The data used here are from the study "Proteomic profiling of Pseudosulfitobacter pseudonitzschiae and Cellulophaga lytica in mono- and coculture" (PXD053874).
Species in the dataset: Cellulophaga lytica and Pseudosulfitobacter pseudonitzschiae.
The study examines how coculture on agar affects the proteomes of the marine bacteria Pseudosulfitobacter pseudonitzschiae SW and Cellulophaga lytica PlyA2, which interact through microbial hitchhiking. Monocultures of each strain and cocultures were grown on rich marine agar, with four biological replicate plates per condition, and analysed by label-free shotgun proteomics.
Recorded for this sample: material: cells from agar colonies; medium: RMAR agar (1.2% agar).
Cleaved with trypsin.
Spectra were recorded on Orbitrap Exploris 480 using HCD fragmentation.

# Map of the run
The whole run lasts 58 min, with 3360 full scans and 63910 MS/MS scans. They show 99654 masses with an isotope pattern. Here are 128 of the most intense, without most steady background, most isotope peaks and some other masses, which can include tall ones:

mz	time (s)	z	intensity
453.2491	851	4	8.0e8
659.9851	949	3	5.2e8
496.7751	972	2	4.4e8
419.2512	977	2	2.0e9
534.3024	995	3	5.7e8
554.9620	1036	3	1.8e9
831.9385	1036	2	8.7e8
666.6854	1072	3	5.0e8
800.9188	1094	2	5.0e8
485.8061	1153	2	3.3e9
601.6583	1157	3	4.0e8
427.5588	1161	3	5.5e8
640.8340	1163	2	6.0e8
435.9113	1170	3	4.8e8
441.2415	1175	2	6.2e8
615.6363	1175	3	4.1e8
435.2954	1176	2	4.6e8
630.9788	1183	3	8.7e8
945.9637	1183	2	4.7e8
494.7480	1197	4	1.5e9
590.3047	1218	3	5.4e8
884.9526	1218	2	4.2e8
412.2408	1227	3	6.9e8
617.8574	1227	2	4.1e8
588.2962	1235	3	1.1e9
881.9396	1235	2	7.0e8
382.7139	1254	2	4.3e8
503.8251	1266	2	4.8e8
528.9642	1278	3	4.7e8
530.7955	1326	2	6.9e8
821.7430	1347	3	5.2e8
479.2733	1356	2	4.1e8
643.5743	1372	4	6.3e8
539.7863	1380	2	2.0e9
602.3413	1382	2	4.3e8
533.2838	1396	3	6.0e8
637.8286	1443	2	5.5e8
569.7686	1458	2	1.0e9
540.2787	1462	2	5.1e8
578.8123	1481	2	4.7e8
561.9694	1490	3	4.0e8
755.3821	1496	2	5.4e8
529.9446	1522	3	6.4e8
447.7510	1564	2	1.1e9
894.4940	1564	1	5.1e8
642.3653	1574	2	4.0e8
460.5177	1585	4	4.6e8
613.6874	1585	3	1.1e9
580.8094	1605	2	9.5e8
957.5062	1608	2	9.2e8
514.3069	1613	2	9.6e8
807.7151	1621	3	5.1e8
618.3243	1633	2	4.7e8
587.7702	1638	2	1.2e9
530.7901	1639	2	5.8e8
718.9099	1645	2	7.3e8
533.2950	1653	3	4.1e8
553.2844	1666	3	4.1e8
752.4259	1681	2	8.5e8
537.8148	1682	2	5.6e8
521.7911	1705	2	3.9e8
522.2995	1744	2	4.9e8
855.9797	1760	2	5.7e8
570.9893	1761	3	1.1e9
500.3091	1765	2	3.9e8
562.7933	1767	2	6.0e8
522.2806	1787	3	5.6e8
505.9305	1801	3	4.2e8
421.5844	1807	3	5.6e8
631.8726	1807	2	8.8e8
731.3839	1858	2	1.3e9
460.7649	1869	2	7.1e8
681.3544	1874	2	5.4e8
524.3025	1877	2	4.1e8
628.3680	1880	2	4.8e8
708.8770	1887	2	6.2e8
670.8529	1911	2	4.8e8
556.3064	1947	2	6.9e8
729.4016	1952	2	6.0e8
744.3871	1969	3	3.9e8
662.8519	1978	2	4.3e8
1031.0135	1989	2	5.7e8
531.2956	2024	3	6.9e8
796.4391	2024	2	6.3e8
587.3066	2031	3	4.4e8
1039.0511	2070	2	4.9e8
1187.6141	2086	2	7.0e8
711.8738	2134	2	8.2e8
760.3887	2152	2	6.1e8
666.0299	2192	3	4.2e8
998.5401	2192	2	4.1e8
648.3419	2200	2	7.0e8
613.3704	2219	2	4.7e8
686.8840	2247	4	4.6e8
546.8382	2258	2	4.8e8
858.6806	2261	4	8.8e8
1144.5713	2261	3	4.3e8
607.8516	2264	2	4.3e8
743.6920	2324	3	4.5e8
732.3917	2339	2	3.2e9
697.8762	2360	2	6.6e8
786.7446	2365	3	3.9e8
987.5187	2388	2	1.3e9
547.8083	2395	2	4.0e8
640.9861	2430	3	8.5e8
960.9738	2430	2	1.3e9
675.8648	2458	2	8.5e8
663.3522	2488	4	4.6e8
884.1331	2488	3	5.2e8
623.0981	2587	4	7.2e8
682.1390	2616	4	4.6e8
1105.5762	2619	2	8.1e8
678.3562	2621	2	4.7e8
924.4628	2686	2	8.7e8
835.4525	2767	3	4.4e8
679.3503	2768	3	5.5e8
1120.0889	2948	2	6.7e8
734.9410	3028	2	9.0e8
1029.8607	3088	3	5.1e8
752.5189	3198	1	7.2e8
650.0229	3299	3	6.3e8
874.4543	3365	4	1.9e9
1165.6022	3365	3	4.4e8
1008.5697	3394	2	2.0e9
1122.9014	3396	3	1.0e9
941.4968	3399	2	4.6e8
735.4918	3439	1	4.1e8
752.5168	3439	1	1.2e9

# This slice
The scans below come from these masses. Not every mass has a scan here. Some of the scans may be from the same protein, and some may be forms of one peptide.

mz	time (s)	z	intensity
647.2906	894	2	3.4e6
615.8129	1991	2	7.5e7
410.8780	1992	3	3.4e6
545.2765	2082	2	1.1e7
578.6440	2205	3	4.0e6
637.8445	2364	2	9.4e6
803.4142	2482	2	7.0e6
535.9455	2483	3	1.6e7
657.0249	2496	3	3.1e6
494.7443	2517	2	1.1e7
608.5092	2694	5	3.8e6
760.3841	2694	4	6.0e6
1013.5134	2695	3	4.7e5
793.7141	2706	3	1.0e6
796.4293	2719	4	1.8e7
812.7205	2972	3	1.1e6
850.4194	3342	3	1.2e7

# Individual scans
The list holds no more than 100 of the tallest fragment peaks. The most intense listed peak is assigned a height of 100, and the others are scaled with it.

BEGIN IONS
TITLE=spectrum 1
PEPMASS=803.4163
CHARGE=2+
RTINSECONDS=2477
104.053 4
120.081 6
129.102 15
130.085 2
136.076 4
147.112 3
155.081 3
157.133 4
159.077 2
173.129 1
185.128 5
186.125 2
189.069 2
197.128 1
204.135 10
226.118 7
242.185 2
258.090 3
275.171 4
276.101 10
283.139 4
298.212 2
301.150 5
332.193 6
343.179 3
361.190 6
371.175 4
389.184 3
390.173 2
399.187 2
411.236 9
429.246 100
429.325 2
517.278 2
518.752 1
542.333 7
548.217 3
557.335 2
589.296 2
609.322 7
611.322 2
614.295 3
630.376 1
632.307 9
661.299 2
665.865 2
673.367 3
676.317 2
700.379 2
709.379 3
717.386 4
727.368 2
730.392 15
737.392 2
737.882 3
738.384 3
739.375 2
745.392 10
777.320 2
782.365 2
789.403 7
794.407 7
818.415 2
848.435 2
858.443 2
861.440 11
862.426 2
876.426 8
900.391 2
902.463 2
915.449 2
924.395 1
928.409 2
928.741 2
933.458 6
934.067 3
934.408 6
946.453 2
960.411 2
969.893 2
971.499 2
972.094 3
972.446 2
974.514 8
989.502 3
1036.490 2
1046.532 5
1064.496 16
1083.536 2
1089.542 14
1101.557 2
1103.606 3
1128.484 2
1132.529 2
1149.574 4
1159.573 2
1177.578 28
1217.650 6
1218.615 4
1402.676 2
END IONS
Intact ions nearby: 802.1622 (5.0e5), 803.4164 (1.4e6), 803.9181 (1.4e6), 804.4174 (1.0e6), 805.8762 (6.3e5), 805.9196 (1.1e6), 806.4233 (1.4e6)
Call: MGSLKDLMGMIPGAGK
Certainty: firm
Annotation: [(429.246, "y(5)"), (1177.578, "b(11)"), (1064.496, "b(10)"), (129.102, "y(1)-H2O"), (730.392, "y(8)"), (1089.542, "y(11)"), (861.440, "y(9)"), (745.392, "b(7)"), (276.101, "b(3)"), (204.135, "y(2)"), (632.307, "b(6)"), (876.426, "b(8)"), (974.514, "y(10)"), (609.322, "y(12)^2"), (542.333, "y(6)"), (794.407, "prec-H2O^2"), (226.118, "PGA internal"), (361.190, "a(4)"), (332.193, "y(4)"), (933.458, "b(9)"), (1217.650, "y(12)"), (283.139, "PGAG internal"), (275.171, "y(3)"), (371.175, "b(4)-H2O"), (104.053, "imm(M)"), (738.384, "y(15)^2 13C"), (614.295, "b(6)-H2O"), (709.379, "y(14)^2"), (258.090, "b(3)-H2O"), (147.112, "y(1)"), (389.184, "b(4)"), (737.882, "y(15)^2"), (155.081, "PG internal"), (673.367, "y(7)"), (242.185, "LK internal"), (1159.573, "b(11)-H2O"), (1402.676, "b(14)"), (517.278, "b(5)"), (130.085, "y(1)-NH3"), (186.125, "y(2)-H2O"), (189.069, "b(2)"), (700.379, "y(14)-H2O^2"), (665.865, "y(13)^2"), (915.449, "b(9)-H2O"), (848.435, "a(8)"), (589.296, "b(11)^2")]

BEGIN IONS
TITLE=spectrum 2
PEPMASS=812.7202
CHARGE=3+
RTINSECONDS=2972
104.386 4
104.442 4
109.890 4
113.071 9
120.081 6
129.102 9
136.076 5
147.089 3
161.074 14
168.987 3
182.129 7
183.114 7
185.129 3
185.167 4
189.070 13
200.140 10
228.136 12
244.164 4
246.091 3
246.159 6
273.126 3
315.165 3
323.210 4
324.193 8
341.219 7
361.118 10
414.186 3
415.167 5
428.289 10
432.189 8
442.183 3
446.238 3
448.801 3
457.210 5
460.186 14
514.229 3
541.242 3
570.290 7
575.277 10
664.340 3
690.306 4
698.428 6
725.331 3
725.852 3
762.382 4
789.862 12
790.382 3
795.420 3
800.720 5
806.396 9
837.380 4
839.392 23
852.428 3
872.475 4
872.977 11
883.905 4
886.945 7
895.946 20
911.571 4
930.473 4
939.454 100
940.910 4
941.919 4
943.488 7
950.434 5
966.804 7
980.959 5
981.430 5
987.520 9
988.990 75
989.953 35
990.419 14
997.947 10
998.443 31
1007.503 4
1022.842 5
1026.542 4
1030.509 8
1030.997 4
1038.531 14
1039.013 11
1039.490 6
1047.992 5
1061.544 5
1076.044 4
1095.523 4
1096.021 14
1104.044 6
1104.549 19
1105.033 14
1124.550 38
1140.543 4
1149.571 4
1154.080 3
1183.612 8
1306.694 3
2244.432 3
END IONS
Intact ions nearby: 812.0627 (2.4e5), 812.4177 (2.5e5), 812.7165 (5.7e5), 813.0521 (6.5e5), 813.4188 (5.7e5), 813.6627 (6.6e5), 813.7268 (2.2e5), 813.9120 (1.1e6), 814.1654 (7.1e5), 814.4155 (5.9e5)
Call: GMGDVVSLVERAQEQFDEAEAR
Certainty: firm
Annotation: [(939.454, "y(16)^2"), (988.990, "y(17)^2"), (1124.550, "y(20)^2"), (839.392, "y(14)^2"), (895.946, "y(15)^2"), (1038.531, "y(18)^2"), (460.186, "b(5)"), (161.074, "a(2)"), (1096.021, "b(20)^2"), (189.070, "b(2)"), (789.862, "y(13)^2"), (361.118, "b(4)"), (575.277, "y(5)"), (432.189, "a(5)"), (886.945, "y(15)-H2O^2"), (120.081, "imm(F)"), (246.159, "y(2)"), (690.306, "y(6)"), (837.380, "y(7)"), (541.242, "b(6)-H2O"), (725.331, "y(12)^2"), (442.183, "b(5)-H2O"), (246.091, "b(3)"), (446.238, "y(4)")]

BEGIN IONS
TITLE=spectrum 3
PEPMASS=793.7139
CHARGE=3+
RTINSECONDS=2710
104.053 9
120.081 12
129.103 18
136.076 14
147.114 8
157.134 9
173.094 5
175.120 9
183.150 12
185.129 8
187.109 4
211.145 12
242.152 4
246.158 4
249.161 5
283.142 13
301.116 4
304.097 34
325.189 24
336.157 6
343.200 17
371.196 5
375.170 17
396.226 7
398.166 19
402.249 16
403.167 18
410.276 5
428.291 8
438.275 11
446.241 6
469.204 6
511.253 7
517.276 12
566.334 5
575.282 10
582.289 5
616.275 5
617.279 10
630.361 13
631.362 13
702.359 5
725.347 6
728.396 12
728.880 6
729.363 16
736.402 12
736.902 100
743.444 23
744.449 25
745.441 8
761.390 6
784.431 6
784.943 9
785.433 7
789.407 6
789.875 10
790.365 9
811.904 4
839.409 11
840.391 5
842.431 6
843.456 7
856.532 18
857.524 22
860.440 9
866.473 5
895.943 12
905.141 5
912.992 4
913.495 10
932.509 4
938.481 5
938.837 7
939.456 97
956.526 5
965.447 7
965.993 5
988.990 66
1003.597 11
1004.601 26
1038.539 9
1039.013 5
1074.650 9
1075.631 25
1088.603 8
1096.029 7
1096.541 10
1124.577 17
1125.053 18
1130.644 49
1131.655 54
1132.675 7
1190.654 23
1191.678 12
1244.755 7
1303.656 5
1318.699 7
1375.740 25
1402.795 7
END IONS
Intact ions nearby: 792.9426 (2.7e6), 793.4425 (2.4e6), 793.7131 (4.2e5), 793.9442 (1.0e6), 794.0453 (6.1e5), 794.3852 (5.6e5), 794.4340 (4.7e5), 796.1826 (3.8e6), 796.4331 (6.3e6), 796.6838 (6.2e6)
Compared with scan 2, the neutral mass is about 57.02 Da lighter. Recurring here: scan 2's y(5), y(12)^2, y(13)^2, y(14)^2, y(15)^2, y(16)^2, y(17)^2 and y(18)^2. Shifted by that mass, divided by the ion's charge: scan 2's b(4) to 304.097 (b(3) here), b(5) to 403.167 (b(4) here), y(20)^2 to 1096.029 (y(19)^2 here).
Call: MGDVVSLVERAQEQFDEAEAR
Certainty: firm
Annotation: [(939.456, "y(16)^2"), (988.990, "y(17)^2"), (304.097, "b(3)"), (403.167, "b(4)"), (375.170, "a(4)"), (120.081, "imm(F)"), (895.943, "y(15)^2"), (839.409, "y(14)^2"), (575.282, "y(5)"), (789.875, "y(13)^2"), (104.053, "imm(M)"), (1038.539, "y(18)^2"), (175.120, "y(1)"), (965.447, "y(8)"), (1096.029, "y(19)^2"), (446.241, "y(4)"), (725.347, "y(12)^2"), (702.359, "b(7)"), (371.196, "GDVV internal"), (246.158, "y(2)")]

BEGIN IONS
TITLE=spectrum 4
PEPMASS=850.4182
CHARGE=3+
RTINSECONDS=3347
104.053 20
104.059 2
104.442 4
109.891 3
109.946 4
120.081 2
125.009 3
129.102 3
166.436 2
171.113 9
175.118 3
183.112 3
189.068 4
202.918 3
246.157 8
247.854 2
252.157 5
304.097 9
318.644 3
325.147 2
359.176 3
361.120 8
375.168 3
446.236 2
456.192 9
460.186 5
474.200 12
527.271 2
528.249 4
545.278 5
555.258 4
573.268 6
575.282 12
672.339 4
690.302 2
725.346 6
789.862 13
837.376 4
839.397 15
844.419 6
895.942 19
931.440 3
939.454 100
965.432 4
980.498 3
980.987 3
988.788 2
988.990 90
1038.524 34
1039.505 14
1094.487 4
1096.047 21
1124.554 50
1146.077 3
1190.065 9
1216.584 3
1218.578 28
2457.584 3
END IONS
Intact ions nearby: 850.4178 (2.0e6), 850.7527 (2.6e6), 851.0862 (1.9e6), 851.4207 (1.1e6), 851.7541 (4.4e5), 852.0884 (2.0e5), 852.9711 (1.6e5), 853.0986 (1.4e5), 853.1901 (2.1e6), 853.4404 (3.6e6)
Compared with scan 2, this peptide measures about 113.09 Da heavier. The peaks in common include that scan's y(12)^2, y(13)^2, y(14)^2, y(15)^2, y(16)^2, y(17)^2, y(18)^2 and y(20)^2. Moved by the same mass: that scan's b(3) to 359.176 (b(4) here), b(4) to 474.200 (b(5) here), b(5) to 573.268 (b(6) here).
Call: LGMGDVVSLVERAQEQFDEAEAR
Certainty: firm
Annotation: [(939.454, "y(16)^2"), (988.990, "y(17)^2"), (1124.554, "y(20)^2"), (1038.524, "y(18)^2"), (1218.578, "y(22)^2"), (1096.047, "y(19)^2"), (104.053, "imm(M)"), (895.942, "y(15)^2"), (839.397, "y(14)^2"), (789.862, "y(13)^2"), (474.200, "b(5)"), (575.282, "y(5)"), (304.097, "MGD internal"), (1190.065, "y(21)^2"), (456.192, "b(5)-H2O"), (171.113, "b(2)"), (246.157, "y(2)"), (361.120, "GMGD internal"), (573.268, "b(6)"), (725.346, "y(12)^2"), (844.419, "prec-H2O^3"), (545.278, "a(6)"), (1094.487, "y(9)"), (965.432, "y(8)"), (555.258, "b(6)-H2O"), (837.376, "y(7)"), (189.068, "GM internal"), (672.339, "b(7)"), (175.118, "y(1)"), (359.176, "b(4)"), (690.302, "y(6)"), (120.081, "imm(F)"), (446.236, "y(4)")]

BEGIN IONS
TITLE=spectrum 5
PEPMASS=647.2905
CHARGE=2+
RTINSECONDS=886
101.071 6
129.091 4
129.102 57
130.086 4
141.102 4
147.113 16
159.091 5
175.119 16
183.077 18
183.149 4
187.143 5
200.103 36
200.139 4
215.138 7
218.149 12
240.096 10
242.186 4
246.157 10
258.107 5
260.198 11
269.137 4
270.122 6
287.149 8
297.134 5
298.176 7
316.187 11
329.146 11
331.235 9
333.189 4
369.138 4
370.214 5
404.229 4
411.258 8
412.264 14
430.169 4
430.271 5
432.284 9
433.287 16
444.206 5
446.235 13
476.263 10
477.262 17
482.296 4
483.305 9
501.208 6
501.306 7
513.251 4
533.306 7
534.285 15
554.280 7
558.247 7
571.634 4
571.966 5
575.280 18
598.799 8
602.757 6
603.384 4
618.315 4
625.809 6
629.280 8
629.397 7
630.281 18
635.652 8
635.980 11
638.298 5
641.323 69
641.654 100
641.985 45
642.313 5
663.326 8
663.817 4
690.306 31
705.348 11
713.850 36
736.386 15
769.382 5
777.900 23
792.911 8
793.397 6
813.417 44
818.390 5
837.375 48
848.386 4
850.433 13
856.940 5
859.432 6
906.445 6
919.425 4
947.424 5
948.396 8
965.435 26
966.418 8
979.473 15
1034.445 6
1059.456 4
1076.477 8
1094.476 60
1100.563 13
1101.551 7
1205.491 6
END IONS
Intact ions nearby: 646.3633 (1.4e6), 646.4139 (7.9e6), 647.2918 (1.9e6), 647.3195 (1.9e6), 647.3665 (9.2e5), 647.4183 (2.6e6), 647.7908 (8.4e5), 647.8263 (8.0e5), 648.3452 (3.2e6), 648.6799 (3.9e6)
Relative to scan 3, the neutral mass is about 1085.55 Da lighter. The peaks in common include scan 3's y(1), y(2), y(4), y(5) and y(8).
Call: AQEQFDEAEAR
Certainty: firm
Annotation: [(1094.476, "y(9)"), (837.375, "y(7)"), (200.103, "b(2)"), (690.306, "y(6)"), (965.435, "y(8)"), (575.280, "y(5)"), (183.077, "b(2)-NH3"), (175.119, "y(1)"), (446.235, "y(4)"), (329.146, "b(3)"), (246.157, "y(2)"), (558.247, "y(5)-NH3"), (101.071, "imm(Q)"), (947.424, "y(8)-H2O")]
Another precursor seems to contribute: GEKENPYTDLK, charge 2, m/z 647.32; its peaks: y(1) 147.113, y(2) 260.198, b(4) 444.206, y(6) 736.386, y(7) 850.433, y(8) 979.473, b(9) 1034.445

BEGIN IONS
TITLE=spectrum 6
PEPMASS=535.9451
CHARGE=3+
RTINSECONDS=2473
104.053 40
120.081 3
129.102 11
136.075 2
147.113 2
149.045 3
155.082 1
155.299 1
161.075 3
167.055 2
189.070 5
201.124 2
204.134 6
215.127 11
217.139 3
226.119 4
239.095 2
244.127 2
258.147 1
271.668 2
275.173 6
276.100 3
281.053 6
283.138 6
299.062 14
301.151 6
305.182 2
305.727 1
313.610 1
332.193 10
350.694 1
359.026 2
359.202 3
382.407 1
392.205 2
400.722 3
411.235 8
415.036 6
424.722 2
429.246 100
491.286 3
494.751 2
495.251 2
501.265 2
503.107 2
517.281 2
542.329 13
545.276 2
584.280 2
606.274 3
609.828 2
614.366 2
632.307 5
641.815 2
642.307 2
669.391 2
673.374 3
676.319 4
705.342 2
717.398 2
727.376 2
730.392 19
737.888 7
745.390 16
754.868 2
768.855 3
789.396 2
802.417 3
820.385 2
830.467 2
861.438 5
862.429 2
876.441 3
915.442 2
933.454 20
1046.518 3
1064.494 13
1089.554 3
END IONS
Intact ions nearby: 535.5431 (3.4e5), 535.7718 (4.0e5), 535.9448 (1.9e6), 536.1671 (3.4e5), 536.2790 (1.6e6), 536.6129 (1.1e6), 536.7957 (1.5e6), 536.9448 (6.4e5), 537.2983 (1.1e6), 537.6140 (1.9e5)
Same neutral mass as scan 1, at another charge and at about the same time. The peaks in common include that scan's y(4), y(5), y(6), y(7), y(8), y(9), y(11) and y(15)^2.
Call: MGSLKDLMGMIPGAGK
Certainty: firm
Annotation: [(429.246, "y(5)"), (104.053, "imm(M)"), (933.454, "b(9)"), (730.392, "y(8)"), (745.390, "b(7)"), (542.329, "y(6)"), (1064.494, "b(10)"), (215.127, "y(5)^2"), (129.102, "y(1)-H2O"), (332.193, "y(4)"), (737.888, "y(15)^2"), (204.134, "y(2)"), (283.138, "PGAG internal"), (275.173, "y(3)"), (632.307, "b(6)"), (861.438, "y(9)"), (189.070, "b(2)"), (226.119, "PGA internal"), (161.075, "a(2)"), (673.374, "y(7)"), (1089.554, "y(11)"), (876.441, "b(8)"), (276.100, "b(3)"), (915.442, "b(9)-H2O"), (545.276, "y(11)^2"), (717.398, "a(7)"), (517.281, "b(5)"), (727.376, "b(7)-H2O"), (147.113, "y(1)"), (271.668, "y(6)^2"), (201.124, "SL internal"), (155.082, "PG internal"), (258.147, "y(3)-NH3")]

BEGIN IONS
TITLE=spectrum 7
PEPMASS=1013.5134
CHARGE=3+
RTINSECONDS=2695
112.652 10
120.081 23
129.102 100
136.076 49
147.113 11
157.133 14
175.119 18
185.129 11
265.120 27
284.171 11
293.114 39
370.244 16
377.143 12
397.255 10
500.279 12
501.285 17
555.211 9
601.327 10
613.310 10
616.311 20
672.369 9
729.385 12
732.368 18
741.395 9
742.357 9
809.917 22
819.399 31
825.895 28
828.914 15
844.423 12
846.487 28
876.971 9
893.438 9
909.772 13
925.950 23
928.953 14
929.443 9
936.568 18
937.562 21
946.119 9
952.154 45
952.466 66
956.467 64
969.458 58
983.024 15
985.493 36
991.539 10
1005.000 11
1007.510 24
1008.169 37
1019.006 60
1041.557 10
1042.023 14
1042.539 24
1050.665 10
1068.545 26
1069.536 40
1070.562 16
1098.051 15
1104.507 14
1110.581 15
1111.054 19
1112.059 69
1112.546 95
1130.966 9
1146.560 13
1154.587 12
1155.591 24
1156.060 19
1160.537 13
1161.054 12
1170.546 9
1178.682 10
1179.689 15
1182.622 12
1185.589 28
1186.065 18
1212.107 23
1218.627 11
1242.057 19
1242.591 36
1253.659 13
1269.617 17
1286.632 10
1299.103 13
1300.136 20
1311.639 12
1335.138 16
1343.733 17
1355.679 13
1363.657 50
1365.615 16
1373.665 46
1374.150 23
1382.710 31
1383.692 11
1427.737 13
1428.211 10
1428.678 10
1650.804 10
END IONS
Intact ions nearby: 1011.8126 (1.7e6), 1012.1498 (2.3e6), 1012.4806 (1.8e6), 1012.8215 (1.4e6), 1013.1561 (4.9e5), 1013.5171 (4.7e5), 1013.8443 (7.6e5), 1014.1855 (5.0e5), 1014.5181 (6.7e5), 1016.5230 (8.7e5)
Call: ALKGMDIDDDAFKHVEAIIHSMTPVER
Certainty: firm
Annotation: [(956.467, "y(8)"), (1363.657, "y(24)^2"), (1069.536, "y(9)"), (985.493, "b(18)^2"), (819.399, "y(7)"), (1382.710, "y(12)"), (1007.510, "prec-H2O^3"), (1212.107, "y(21)^2"), (120.081, "imm(F)"), (809.917, "y(14)^2"), (616.311, "b(6)"), (175.119, "y(1)"), (732.368, "y(6)"), (1269.617, "y(22)^2"), (501.285, "b(5)"), (1335.138, "y(23)^2"), (370.244, "b(4)"), (828.914, "b(15)^2"), (1098.051, "y(19)^2"), (983.024, "y(17)^2"), (1110.581, "b(20)^2"), (157.133, "a(2)"), (1042.023, "b(19)^2"), (928.953, "b(17)^2"), (1146.560, "y(20)-H2O^2"), (1253.659, "y(11)"), (844.423, "b(8)"), (500.279, "y(4)"), (1182.622, "y(10)"), (729.385, "b(7)"), (185.129, "b(2)"), (601.327, "y(5)"), (893.438, "b(16)^2"), (741.395, "y(13)^2")]

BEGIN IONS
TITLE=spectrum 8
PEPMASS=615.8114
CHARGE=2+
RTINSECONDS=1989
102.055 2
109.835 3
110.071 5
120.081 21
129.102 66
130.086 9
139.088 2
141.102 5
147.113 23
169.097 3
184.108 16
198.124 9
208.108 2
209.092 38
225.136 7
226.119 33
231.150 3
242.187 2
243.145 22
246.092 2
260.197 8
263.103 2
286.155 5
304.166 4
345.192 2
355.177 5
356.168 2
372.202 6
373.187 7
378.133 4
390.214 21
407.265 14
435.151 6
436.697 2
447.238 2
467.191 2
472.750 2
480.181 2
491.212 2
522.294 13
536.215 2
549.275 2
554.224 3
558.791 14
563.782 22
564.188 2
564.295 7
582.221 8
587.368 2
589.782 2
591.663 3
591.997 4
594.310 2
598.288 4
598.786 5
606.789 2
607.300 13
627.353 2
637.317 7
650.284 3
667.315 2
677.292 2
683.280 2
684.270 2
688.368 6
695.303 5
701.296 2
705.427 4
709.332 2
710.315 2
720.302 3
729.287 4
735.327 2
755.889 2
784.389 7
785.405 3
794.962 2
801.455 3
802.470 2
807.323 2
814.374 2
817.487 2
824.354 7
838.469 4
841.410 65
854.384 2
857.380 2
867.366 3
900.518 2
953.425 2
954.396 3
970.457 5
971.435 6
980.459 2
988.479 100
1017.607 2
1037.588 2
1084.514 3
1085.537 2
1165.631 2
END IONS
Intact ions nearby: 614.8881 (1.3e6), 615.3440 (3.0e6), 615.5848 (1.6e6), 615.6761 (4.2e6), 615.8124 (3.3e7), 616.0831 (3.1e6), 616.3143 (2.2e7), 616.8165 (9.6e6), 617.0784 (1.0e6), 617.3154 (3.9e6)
Call: NKFGFDDFLK
Certainty: firm
Annotation: [(988.479, "y(8)"), (129.102, "y(1)-H2O"), (841.410, "y(7)"), (226.119, "b(2)-NH3"), (147.113, "y(1)"), (243.145, "b(2)"), (390.214, "b(3)"), (120.081, "imm(F)"), (558.791, "y(9)^2"), (407.265, "y(3)"), (522.294, "y(4)"), (607.300, "prec-NH3^2"), (130.086, "y(1)-NH3"), (260.197, "y(2)"), (784.389, "y(6)"), (225.136, "b(2)-H2O"), (637.317, "y(5)"), (373.187, "b(3)-NH3"), (824.354, "b(7)"), (971.435, "b(8)"), (435.151, "GFDD internal"), (372.202, "b(3)-H2O"), (378.133, "FDD internal"), (954.396, "b(8)-NH3"), (1084.514, "b(9)"), (263.103, "FD internal"), (467.191, "FGFD internal"), (709.332, "b(6)"), (447.238, "b(4)"), (242.187, "y(2)-H2O"), (953.425, "b(8)-H2O"), (594.310, "b(5)"), (491.212, "DDFL internal")]
Another precursor seems to contribute: APSGGPLVQHVLPAMLEK, charge 3, m/z 615.34; its peaks: b(2) 169.097, y(6) 688.368, y(7) 801.455, y(8) 900.518, y(9) 1037.588

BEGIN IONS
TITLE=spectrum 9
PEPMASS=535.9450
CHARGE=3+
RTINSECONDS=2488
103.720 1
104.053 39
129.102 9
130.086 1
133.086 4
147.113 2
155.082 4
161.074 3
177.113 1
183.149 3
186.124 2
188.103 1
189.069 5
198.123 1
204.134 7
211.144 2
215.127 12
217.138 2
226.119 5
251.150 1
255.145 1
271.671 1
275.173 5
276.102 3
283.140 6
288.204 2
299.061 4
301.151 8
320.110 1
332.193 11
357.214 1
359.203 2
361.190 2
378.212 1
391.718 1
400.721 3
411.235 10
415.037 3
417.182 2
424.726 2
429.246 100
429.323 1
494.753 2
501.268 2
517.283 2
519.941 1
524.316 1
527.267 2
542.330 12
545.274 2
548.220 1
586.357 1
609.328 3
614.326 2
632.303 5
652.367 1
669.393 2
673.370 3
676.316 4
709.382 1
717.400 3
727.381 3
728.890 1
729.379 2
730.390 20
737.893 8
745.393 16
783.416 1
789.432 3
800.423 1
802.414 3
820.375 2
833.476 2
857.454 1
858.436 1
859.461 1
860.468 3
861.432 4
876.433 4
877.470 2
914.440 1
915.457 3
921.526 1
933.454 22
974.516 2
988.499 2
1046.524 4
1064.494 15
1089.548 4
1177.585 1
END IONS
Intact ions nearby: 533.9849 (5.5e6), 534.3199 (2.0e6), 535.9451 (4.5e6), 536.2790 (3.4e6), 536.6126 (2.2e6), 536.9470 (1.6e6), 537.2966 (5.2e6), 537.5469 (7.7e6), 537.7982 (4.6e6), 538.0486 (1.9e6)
Same precursor as scan 6 and at about the same time. Shared peaks include that scan's y(6), y(6)^2, y(7), y(8), y(9), y(11), y(11)^2 and y(15)^2.
Call: MGSLKDLMGMIPGAGK
Certainty: firm
Annotation: [(429.246, "y(5)"), (104.053, "imm(M)"), (933.454, "b(9)"), (730.390, "y(8)"), (745.393, "b(7)"), (1064.494, "b(10)"), (542.330, "y(6)"), (215.127, "y(5)^2"), (332.193, "y(4)"), (129.102, "y(1)-H2O"), (737.893, "y(15)^2"), (204.134, "y(2)"), (283.140, "PGAG internal"), (275.173, "y(3)"), (226.119, "PGA internal"), (632.303, "b(6)"), (189.069, "b(2)"), (861.432, "y(9)"), (1089.548, "y(11)"), (876.433, "b(8)"), (155.082, "PG internal"), (161.074, "a(2)"), (673.370, "y(7)"), (717.400, "a(7)"), (183.149, "IP-CO internal"), (276.102, "b(3)"), (727.381, "b(7)-H2O"), (609.328, "y(12)^2"), (545.274, "y(11)^2"), (974.516, "y(10)"), (147.113, "y(1)"), (186.124, "y(2)-H2O"), (211.144, "IP internal"), (517.283, "b(5)"), (729.379, "y(15)-NH3^2"), (417.182, "DLMG internal"), (271.671, "y(6)^2"), (357.214, "LKD internal"), (709.382, "y(14)^2"), (320.110, "MGM internal"), (130.086, "y(1)-NH3"), (728.890, "y(15)-H2O^2"), (1177.585, "b(11)")]

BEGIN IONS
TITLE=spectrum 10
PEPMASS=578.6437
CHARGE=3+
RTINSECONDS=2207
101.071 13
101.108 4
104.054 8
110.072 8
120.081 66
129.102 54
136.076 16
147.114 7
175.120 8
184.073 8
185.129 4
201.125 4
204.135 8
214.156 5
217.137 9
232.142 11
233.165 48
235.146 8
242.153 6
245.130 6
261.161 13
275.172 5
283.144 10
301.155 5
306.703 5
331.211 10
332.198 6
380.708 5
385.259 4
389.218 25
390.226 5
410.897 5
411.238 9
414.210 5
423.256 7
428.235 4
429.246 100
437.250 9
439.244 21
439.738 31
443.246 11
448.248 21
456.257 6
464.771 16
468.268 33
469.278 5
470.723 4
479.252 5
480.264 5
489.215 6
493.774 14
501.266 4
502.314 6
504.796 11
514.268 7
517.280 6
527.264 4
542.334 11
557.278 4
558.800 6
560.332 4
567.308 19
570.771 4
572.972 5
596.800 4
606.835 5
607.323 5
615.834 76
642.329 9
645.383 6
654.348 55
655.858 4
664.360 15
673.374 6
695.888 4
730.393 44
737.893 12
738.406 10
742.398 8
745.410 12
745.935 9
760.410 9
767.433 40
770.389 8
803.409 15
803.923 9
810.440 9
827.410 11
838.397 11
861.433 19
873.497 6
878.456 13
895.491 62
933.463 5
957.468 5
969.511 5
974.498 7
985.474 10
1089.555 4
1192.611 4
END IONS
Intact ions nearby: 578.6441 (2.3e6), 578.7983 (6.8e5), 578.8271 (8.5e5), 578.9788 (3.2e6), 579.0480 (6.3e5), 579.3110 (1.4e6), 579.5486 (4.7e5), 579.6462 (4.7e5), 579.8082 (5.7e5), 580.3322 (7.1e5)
Relative to scan 1, the neutral mass is about 128.09 Da heavier. The peaks in common include scan 1's y(5), y(6), y(7), y(8), y(9), y(10), y(11) and y(15)^2. Moved by the same mass: that scan's b(4) to 517.280 (b(5) here), b(5) to 645.383 (b(6) here), b(6) to 760.410 (b(7) here), b(7) to 873.497 (b(8) here), b(10) to 1192.611 (b(11) here).
Call: KMGSLKDLMGMIPGAGK
Certainty: firm
Annotation: [(429.246, "y(5)"), (129.102, "y(1)-H2O"), (730.393, "y(8)"), (861.433, "y(9)"), (803.409, "y(16)^2"), (493.774, "b(9)-H2O^2"), (737.893, "y(15)^2"), (542.334, "y(6)"), (283.144, "PGAG internal"), (437.250, "b(8)^2"), (760.410, "b(7)"), (742.398, "b(7)-H2O"), (104.054, "imm(M)"), (204.135, "y(2)"), (147.114, "y(1)"), (974.498, "y(10)"), (517.280, "b(5)"), (332.198, "y(4)"), (645.383, "b(6)"), (673.374, "y(7)"), (873.497, "b(8)"), (479.252, "y(10)-NH3^2"), (572.972, "prec-NH3^3"), (275.172, "y(3)"), (380.708, "b(7)^2"), (1089.555, "y(11)"), (101.108, "a(1)"), (428.235, "b(8)-H2O^2"), (596.800, "b(11)^2"), (1192.611, "b(11)")]

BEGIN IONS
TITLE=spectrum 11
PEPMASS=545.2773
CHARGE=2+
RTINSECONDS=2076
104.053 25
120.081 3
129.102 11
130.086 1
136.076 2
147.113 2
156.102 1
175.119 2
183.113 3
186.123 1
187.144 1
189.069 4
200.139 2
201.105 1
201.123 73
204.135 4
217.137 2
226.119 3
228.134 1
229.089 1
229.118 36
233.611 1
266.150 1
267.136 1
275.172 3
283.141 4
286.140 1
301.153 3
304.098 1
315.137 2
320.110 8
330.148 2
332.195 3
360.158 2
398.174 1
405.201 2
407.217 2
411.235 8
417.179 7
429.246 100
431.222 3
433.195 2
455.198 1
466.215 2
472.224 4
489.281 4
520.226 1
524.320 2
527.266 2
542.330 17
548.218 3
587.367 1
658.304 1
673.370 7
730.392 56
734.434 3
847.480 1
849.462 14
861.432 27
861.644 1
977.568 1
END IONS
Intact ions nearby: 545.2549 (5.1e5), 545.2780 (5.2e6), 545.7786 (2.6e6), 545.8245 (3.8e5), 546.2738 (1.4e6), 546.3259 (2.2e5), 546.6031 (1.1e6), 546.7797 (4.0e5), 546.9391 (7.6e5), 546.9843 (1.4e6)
Against scan 9, this peptide measures about 516.27 Da lighter. The peaks in common include that scan's y(2), y(3), y(4), y(5), y(6), y(7), y(8) and y(9). Shifted by that mass: that scan's b(7) to 229.118 (b(2) here), b(8) to 360.158 (b(3) here), b(9) to 417.179 (b(4) here), b(10) to 548.218 (b(5) here).
Call: DLMGMIPGAGK
Certainty: firm
Annotation: [(429.246, "y(5)"), (201.123, "a(2)"), (730.392, "y(8)"), (229.118, "b(2)"), (861.432, "y(9)"), (104.053, "imm(M)"), (542.330, "y(6)"), (129.102, "y(1)-H2O"), (320.110, "MGM internal"), (417.179, "b(4)"), (673.370, "y(7)"), (189.069, "MG internal"), (283.141, "PGAG internal"), (204.135, "y(2)"), (275.172, "y(3)"), (332.195, "y(4)"), (548.218, "b(5)"), (226.119, "PGA internal"), (431.222, "y(9)^2"), (147.113, "y(1)"), (360.158, "b(3)"), (433.195, "LMGM internal"), (130.086, "y(1)-NH3"), (520.226, "a(5)"), (186.123, "y(2)-H2O")]

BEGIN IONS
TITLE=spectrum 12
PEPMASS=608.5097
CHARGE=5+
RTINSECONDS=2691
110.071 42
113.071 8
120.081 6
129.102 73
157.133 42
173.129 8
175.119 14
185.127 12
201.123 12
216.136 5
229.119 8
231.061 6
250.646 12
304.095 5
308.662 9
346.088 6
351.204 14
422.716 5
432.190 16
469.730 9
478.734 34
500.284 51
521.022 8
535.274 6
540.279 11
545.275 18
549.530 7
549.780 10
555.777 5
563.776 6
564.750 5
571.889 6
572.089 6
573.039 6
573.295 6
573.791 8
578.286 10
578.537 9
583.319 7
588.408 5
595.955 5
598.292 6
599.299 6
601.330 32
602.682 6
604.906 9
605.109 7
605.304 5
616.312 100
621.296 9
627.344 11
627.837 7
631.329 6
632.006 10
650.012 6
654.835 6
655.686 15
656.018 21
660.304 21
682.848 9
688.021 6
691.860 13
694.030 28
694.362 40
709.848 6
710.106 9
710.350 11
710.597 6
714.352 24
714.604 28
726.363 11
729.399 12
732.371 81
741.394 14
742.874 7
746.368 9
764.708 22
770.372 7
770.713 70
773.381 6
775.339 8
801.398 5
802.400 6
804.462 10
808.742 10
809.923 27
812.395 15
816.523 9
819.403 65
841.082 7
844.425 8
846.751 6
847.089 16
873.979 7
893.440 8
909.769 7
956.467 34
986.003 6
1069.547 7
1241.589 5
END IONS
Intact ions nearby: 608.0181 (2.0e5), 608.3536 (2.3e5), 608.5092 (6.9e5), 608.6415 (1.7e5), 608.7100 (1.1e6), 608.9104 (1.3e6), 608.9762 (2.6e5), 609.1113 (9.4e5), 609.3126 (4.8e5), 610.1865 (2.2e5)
Same neutral mass as scan 7, at another charge and at about the same time. Recurring here: scan 7's y(4), y(5), y(6), y(7), y(8), y(9), y(13)^2 and y(14)^2.
Call: ALKGMDIDDDAFKHVEAIIHSMTPVER
Certainty: firm
Annotation: [(616.312, "b(6)"), (732.371, "y(6)"), (770.713, "y(20)^3"), (819.403, "y(7)"), (500.284, "y(4)"), (110.071, "imm(H)"), (157.133, "a(2)"), (694.362, "y(18)^3 13C"), (478.734, "y(8)^2"), (956.467, "y(8)"), (601.330, "y(5)"), (694.030, "y(18)^3"), (809.923, "y(14)^2"), (656.018, "y(17)^3 13C"), (432.190, "KGMD internal"), (847.089, "b(23)^3"), (655.686, "y(17)^3"), (741.394, "y(13)^2"), (175.119, "y(1)"), (691.860, "y(12)^2"), (250.646, "y(4)^2"), (201.123, "DI-CO internal"), (729.399, "b(7)"), (185.127, "b(2)"), (627.344, "y(11)^2"), (540.279, "y(14)^3"), (632.006, "y(16)^3"), (308.662, "b(6)^2"), (469.730, "y(8)-H2O^2"), (682.848, "y(12)-H2O^2"), (604.906, "prec-H2O^5"), (229.119, "DI internal"), (844.425, "b(8)"), (893.440, "b(16)^2"), (583.319, "y(5)-H2O"), (873.979, "y(15)^2"), (1069.547, "y(9)"), (605.109, "prec-NH3^5"), (770.372, "b(14)-H2O^2"), (231.061, "DD internal"), (535.274, "y(9)^2"), (346.088, "DDD internal"), (846.751, "y(22)^3"), (120.081, "imm(F)"), (564.750, "b(11)-NH3^2"), (605.304, "prec-NH3^5 13C"), (801.398, "y(7)-H2O"), (304.095, "GMD internal"), (422.716, "b(8)^2"), (595.955, "b(16)^3")]

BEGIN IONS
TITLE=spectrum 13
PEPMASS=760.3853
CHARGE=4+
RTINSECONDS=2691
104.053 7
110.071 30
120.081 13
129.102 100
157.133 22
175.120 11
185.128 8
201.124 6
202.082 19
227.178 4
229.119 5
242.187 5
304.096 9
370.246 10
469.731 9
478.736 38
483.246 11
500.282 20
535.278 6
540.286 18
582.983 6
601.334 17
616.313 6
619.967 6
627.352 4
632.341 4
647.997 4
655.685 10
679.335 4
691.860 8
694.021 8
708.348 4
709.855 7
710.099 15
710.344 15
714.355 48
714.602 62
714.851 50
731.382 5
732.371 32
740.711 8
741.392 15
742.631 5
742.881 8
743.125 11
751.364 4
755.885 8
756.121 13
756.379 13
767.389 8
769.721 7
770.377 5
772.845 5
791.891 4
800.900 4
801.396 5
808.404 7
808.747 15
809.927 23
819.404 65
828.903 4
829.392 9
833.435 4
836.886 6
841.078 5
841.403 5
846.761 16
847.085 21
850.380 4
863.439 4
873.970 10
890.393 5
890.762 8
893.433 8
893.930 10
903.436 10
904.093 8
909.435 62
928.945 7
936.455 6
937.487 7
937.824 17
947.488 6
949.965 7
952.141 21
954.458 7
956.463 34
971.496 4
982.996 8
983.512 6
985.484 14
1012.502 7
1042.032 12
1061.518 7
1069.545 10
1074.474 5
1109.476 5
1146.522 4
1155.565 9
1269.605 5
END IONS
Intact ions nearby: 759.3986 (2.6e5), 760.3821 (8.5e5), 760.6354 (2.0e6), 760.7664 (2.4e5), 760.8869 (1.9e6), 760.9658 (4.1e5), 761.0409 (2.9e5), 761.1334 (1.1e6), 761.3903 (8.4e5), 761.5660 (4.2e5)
Same neutral mass as scan 12, at another charge and at about the same time. Recurring here: that scan's y(12)^2, y(13)^2, y(14)^2, y(14)^3, y(15)^2, y(17)^3, y(18)^3 and y(22)^3.
Call: ALKGMDIDDDAFKHVEAIIHSMTPVER
Certainty: firm
Annotation: [(819.404, "y(7)"), (909.435, "y(24)^3"), (714.355, "y(6)-H2O"), (478.736, "y(8)^2"), (956.463, "y(8)"), (732.371, "y(6)"), (110.071, "imm(H)"), (809.927, "y(14)^2"), (157.133, "a(2)"), (952.141, "y(25)^3"), (847.085, "b(23)^3"), (500.282, "y(4)"), (540.286, "y(14)^3"), (601.334, "y(5)"), (846.761, "y(22)^3"), (741.392, "y(13)^2"), (985.484, "b(18)^2"), (756.121, "prec-NH3^4"), (756.379, "prec-NH3^4 13C"), (120.081, "imm(F)"), (1042.032, "b(19)^2"), (175.120, "y(1)"), (893.930, "b(16)^2 13C"), (873.970, "y(15)^2"), (1069.545, "y(9)"), (370.246, "b(4)"), (655.685, "y(17)^3"), (1155.565, "y(20)^2"), (304.096, "GMD internal"), (469.731, "y(8)-H2O^2"), (691.860, "y(12)^2"), (694.021, "y(18)^3"), (185.128, "b(2)"), (740.711, "b(20)^3"), (755.885, "prec-H2O^4"), (893.433, "b(16)^2"), (808.404, "y(21)^3"), (928.945, "b(17)^2"), (769.721, "b(21)^3"), (104.053, "imm(M)"), (201.124, "DI-CO internal"), (535.278, "y(9)^2"), (616.313, "b(6)"), (582.983, "y(15)^3"), (1269.605, "y(22)^2"), (801.396, "y(7)-H2O"), (1074.474, "b(10)"), (770.377, "b(14)-H2O^2"), (242.187, "LK internal"), (229.119, "DI internal"), (828.903, "b(15)^2")]

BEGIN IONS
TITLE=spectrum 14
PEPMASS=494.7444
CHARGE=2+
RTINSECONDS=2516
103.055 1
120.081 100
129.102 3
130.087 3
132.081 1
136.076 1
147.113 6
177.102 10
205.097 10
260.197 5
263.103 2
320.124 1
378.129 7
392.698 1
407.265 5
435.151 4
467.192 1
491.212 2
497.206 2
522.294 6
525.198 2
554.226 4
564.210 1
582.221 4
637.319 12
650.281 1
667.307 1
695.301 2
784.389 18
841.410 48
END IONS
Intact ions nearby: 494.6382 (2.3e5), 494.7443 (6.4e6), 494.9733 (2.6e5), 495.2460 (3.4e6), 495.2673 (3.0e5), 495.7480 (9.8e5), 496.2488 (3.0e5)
Against scan 8, this peptide measures about 242.13 Da lighter. Shared peaks include scan 8's y(1), y(2), y(3), y(4), y(5), y(6) and y(7). Moved by the same mass: that scan's b(4) to 205.097 (b(2) here), b(6) to 467.192 (b(4) here), b(7) to 582.221 (b(5) here).
Call: FGFDDFLK
Certainty: firm
Annotation: [(120.081, "imm(F)"), (841.410, "y(7)"), (784.389, "y(6)"), (637.319, "y(5)"), (205.097, "b(2)"), (177.102, "a(2)"), (378.129, "FDD internal"), (522.294, "y(4)"), (147.113, "y(1)"), (407.265, "y(3)"), (260.197, "y(2)"), (582.221, "b(5)"), (435.151, "GFDD internal"), (554.226, "a(5)"), (130.087, "y(1)-NH3"), (129.102, "y(1)-H2O"), (263.103, "FD internal"), (525.198, "FDDF internal"), (491.212, "DDFL internal"), (392.698, "y(6)^2"), (320.124, "GFD internal"), (467.192, "b(4)"), (564.210, "b(5)-H2O")]

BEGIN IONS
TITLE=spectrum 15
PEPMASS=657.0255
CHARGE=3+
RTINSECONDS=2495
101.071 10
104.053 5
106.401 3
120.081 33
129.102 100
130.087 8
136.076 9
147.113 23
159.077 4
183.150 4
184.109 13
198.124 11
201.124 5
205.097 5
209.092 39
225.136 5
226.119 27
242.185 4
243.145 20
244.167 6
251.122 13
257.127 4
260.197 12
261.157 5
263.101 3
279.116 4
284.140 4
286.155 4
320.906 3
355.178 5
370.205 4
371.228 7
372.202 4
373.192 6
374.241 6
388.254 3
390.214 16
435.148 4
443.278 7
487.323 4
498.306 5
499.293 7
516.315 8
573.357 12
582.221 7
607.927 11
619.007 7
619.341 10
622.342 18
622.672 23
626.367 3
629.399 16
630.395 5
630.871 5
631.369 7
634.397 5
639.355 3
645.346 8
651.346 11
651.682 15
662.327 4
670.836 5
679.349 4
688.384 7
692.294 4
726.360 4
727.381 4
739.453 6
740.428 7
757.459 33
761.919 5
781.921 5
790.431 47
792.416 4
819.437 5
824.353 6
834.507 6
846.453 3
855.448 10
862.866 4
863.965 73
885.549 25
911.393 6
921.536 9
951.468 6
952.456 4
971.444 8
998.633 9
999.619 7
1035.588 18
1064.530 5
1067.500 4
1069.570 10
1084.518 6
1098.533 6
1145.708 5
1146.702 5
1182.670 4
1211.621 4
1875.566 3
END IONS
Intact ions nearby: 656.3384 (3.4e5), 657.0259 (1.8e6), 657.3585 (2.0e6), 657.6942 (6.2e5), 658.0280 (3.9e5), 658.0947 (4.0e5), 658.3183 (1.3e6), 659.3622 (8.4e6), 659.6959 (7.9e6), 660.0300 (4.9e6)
Compared with scan 8, the neutral mass is about 738.45 Da heavier. Shared peaks include scan 8's b(2), b(3), b(7), b(9), y(1) and y(2). Moved by the same mass: scan 8's y(3) to 1145.708 (y(9) here).
Call: NKFGFDDFLKQIQQIK
Certainty: firm
Annotation: [(129.102, "y(1)-H2O"), (863.965, "y(14)^2"), (790.431, "y(13)^2"), (757.459, "y(6)"), (120.081, "imm(F)"), (226.119, "b(2)-NH3"), (885.549, "y(7)"), (147.113, "y(1)"), (243.145, "b(2)"), (629.399, "y(5)"), (390.214, "b(3)"), (651.682, "prec-NH3^3 13C"), (260.197, "y(2)"), (573.357, "y(9)^2"), (651.346, "prec-NH3^3"), (619.341, "y(15)^3 13C"), (101.071, "imm(Q)"), (998.633, "y(8)"), (130.087, "y(1)-NH3"), (516.315, "y(4)"), (631.369, "y(10)^2 13C"), (688.384, "y(11)^2"), (443.278, "y(7)^2"), (619.007, "y(15)^3"), (499.293, "y(4)-NH3"), (371.228, "y(3)-NH3"), (740.428, "y(6)-NH3"), (373.192, "b(3)-NH3"), (824.353, "b(7)"), (1084.518, "b(9)"), (630.871, "y(10)^2"), (225.136, "b(2)-H2O"), (205.097, "FG internal"), (498.306, "y(4)-H2O"), (781.921, "y(13)-NH3^2"), (761.919, "y(12)^2"), (1146.702, "y(9) 13C"), (1145.708, "y(9)"), (670.836, "b(11)^2"), (242.185, "y(2)-H2O"), (727.381, "b(12)^2"), (662.327, "b(11)-NH3^2"), (257.127, "QQ internal"), (372.202, "b(3)-H2O"), (388.254, "y(3)"), (263.101, "FD internal")]

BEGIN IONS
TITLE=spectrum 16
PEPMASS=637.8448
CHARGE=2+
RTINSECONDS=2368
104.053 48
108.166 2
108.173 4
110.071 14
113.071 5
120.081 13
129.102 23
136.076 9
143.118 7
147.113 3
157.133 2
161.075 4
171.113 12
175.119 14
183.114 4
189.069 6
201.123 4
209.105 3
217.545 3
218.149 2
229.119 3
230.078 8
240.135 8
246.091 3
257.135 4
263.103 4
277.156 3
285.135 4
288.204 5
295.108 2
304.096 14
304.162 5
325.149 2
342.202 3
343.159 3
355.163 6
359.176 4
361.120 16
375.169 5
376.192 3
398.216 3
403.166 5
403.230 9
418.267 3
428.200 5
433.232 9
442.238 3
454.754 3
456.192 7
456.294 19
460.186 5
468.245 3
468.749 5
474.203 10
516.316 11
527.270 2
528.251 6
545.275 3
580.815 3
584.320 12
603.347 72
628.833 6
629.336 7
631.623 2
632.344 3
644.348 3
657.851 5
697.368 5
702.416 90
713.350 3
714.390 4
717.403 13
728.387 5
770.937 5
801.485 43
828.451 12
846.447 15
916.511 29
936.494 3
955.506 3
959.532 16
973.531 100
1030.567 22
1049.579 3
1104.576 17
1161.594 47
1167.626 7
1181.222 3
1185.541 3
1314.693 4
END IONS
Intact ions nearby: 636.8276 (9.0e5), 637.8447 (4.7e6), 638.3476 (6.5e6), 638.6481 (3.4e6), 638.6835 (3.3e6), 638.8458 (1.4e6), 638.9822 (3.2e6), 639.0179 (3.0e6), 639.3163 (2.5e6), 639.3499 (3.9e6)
Against scan 4, this peptide measures about 1274.56 Da lighter. Shared peaks include that scan's b(2), b(4), b(5) and y(1).
Call: LGMGDVVSLVER
Certainty: firm
Annotation: [(973.531, "y(9)"), (702.416, "y(6)"), (603.347, "y(5)"), (104.053, "imm(M)"), (1161.594, "y(11)"), (801.485, "y(7)"), (916.511, "y(8)"), (1104.576, "y(10)"), (361.120, "GMGD internal"), (175.119, "y(1)"), (304.096, "MGD internal"), (171.113, "b(2)"), (516.316, "y(4)"), (474.203, "b(5)"), (403.230, "y(3)"), (629.336, "prec-NH3^2"), (143.118, "a(2)"), (456.192, "b(5)-H2O"), (628.833, "prec-H2O^2"), (189.069, "GM internal"), (403.166, "MGDV internal"), (304.162, "y(2)"), (161.075, "GM-CO internal"), (201.123, "SL internal"), (359.176, "b(4)"), (183.114, "SL-H2O internal"), (246.091, "GMG internal"), (342.202, "LVE internal"), (229.119, "VE internal")]

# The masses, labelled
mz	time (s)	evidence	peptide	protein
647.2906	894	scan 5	AQEQFDEAEAR	ffh
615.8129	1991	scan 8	NKFGFDDFLK	ffh
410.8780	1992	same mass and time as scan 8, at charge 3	NKFGFDDFLK	ffh
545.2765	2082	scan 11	DLMGMIPGAGK	ffh
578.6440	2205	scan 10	KMGSLKDLMGMIPGAGK	ffh
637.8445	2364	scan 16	LGMGDVVSLVER	ffh
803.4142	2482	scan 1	MGSLKDLMGMIPGAGK	ffh
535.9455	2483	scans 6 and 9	MGSLKDLMGMIPGAGK	ffh
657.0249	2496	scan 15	NKFGFDDFLKQIQQIK	ffh
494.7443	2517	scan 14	FGFDDFLK	ffh
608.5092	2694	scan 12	ALKGMDIDDDAFKHVEAIIHSMTPVER	ffh
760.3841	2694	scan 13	ALKGMDIDDDAFKHVEAIIHSMTPVER	ffh
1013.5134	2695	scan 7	ALKGMDIDDDAFKHVEAIIHSMTPVER	ffh
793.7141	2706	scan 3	MGDVVSLVERAQEQFDEAEAR	ffh
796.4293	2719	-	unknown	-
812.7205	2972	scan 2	GMGDVVSLVERAQEQFDEAEAR	ffh
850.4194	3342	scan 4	LGMGDVVSLVERAQEQFDEAEAR	ffh

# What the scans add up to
- Scans 1, 2, 3, 4, 5, 6, 7, 8, 9, 10, 11, 12, 13, 14, 15 and 16: 12 peptides of Signal recognition particle protein (ffh, F0RF31). These scans cover residues 294-316 and 325-384 of its 446 residues.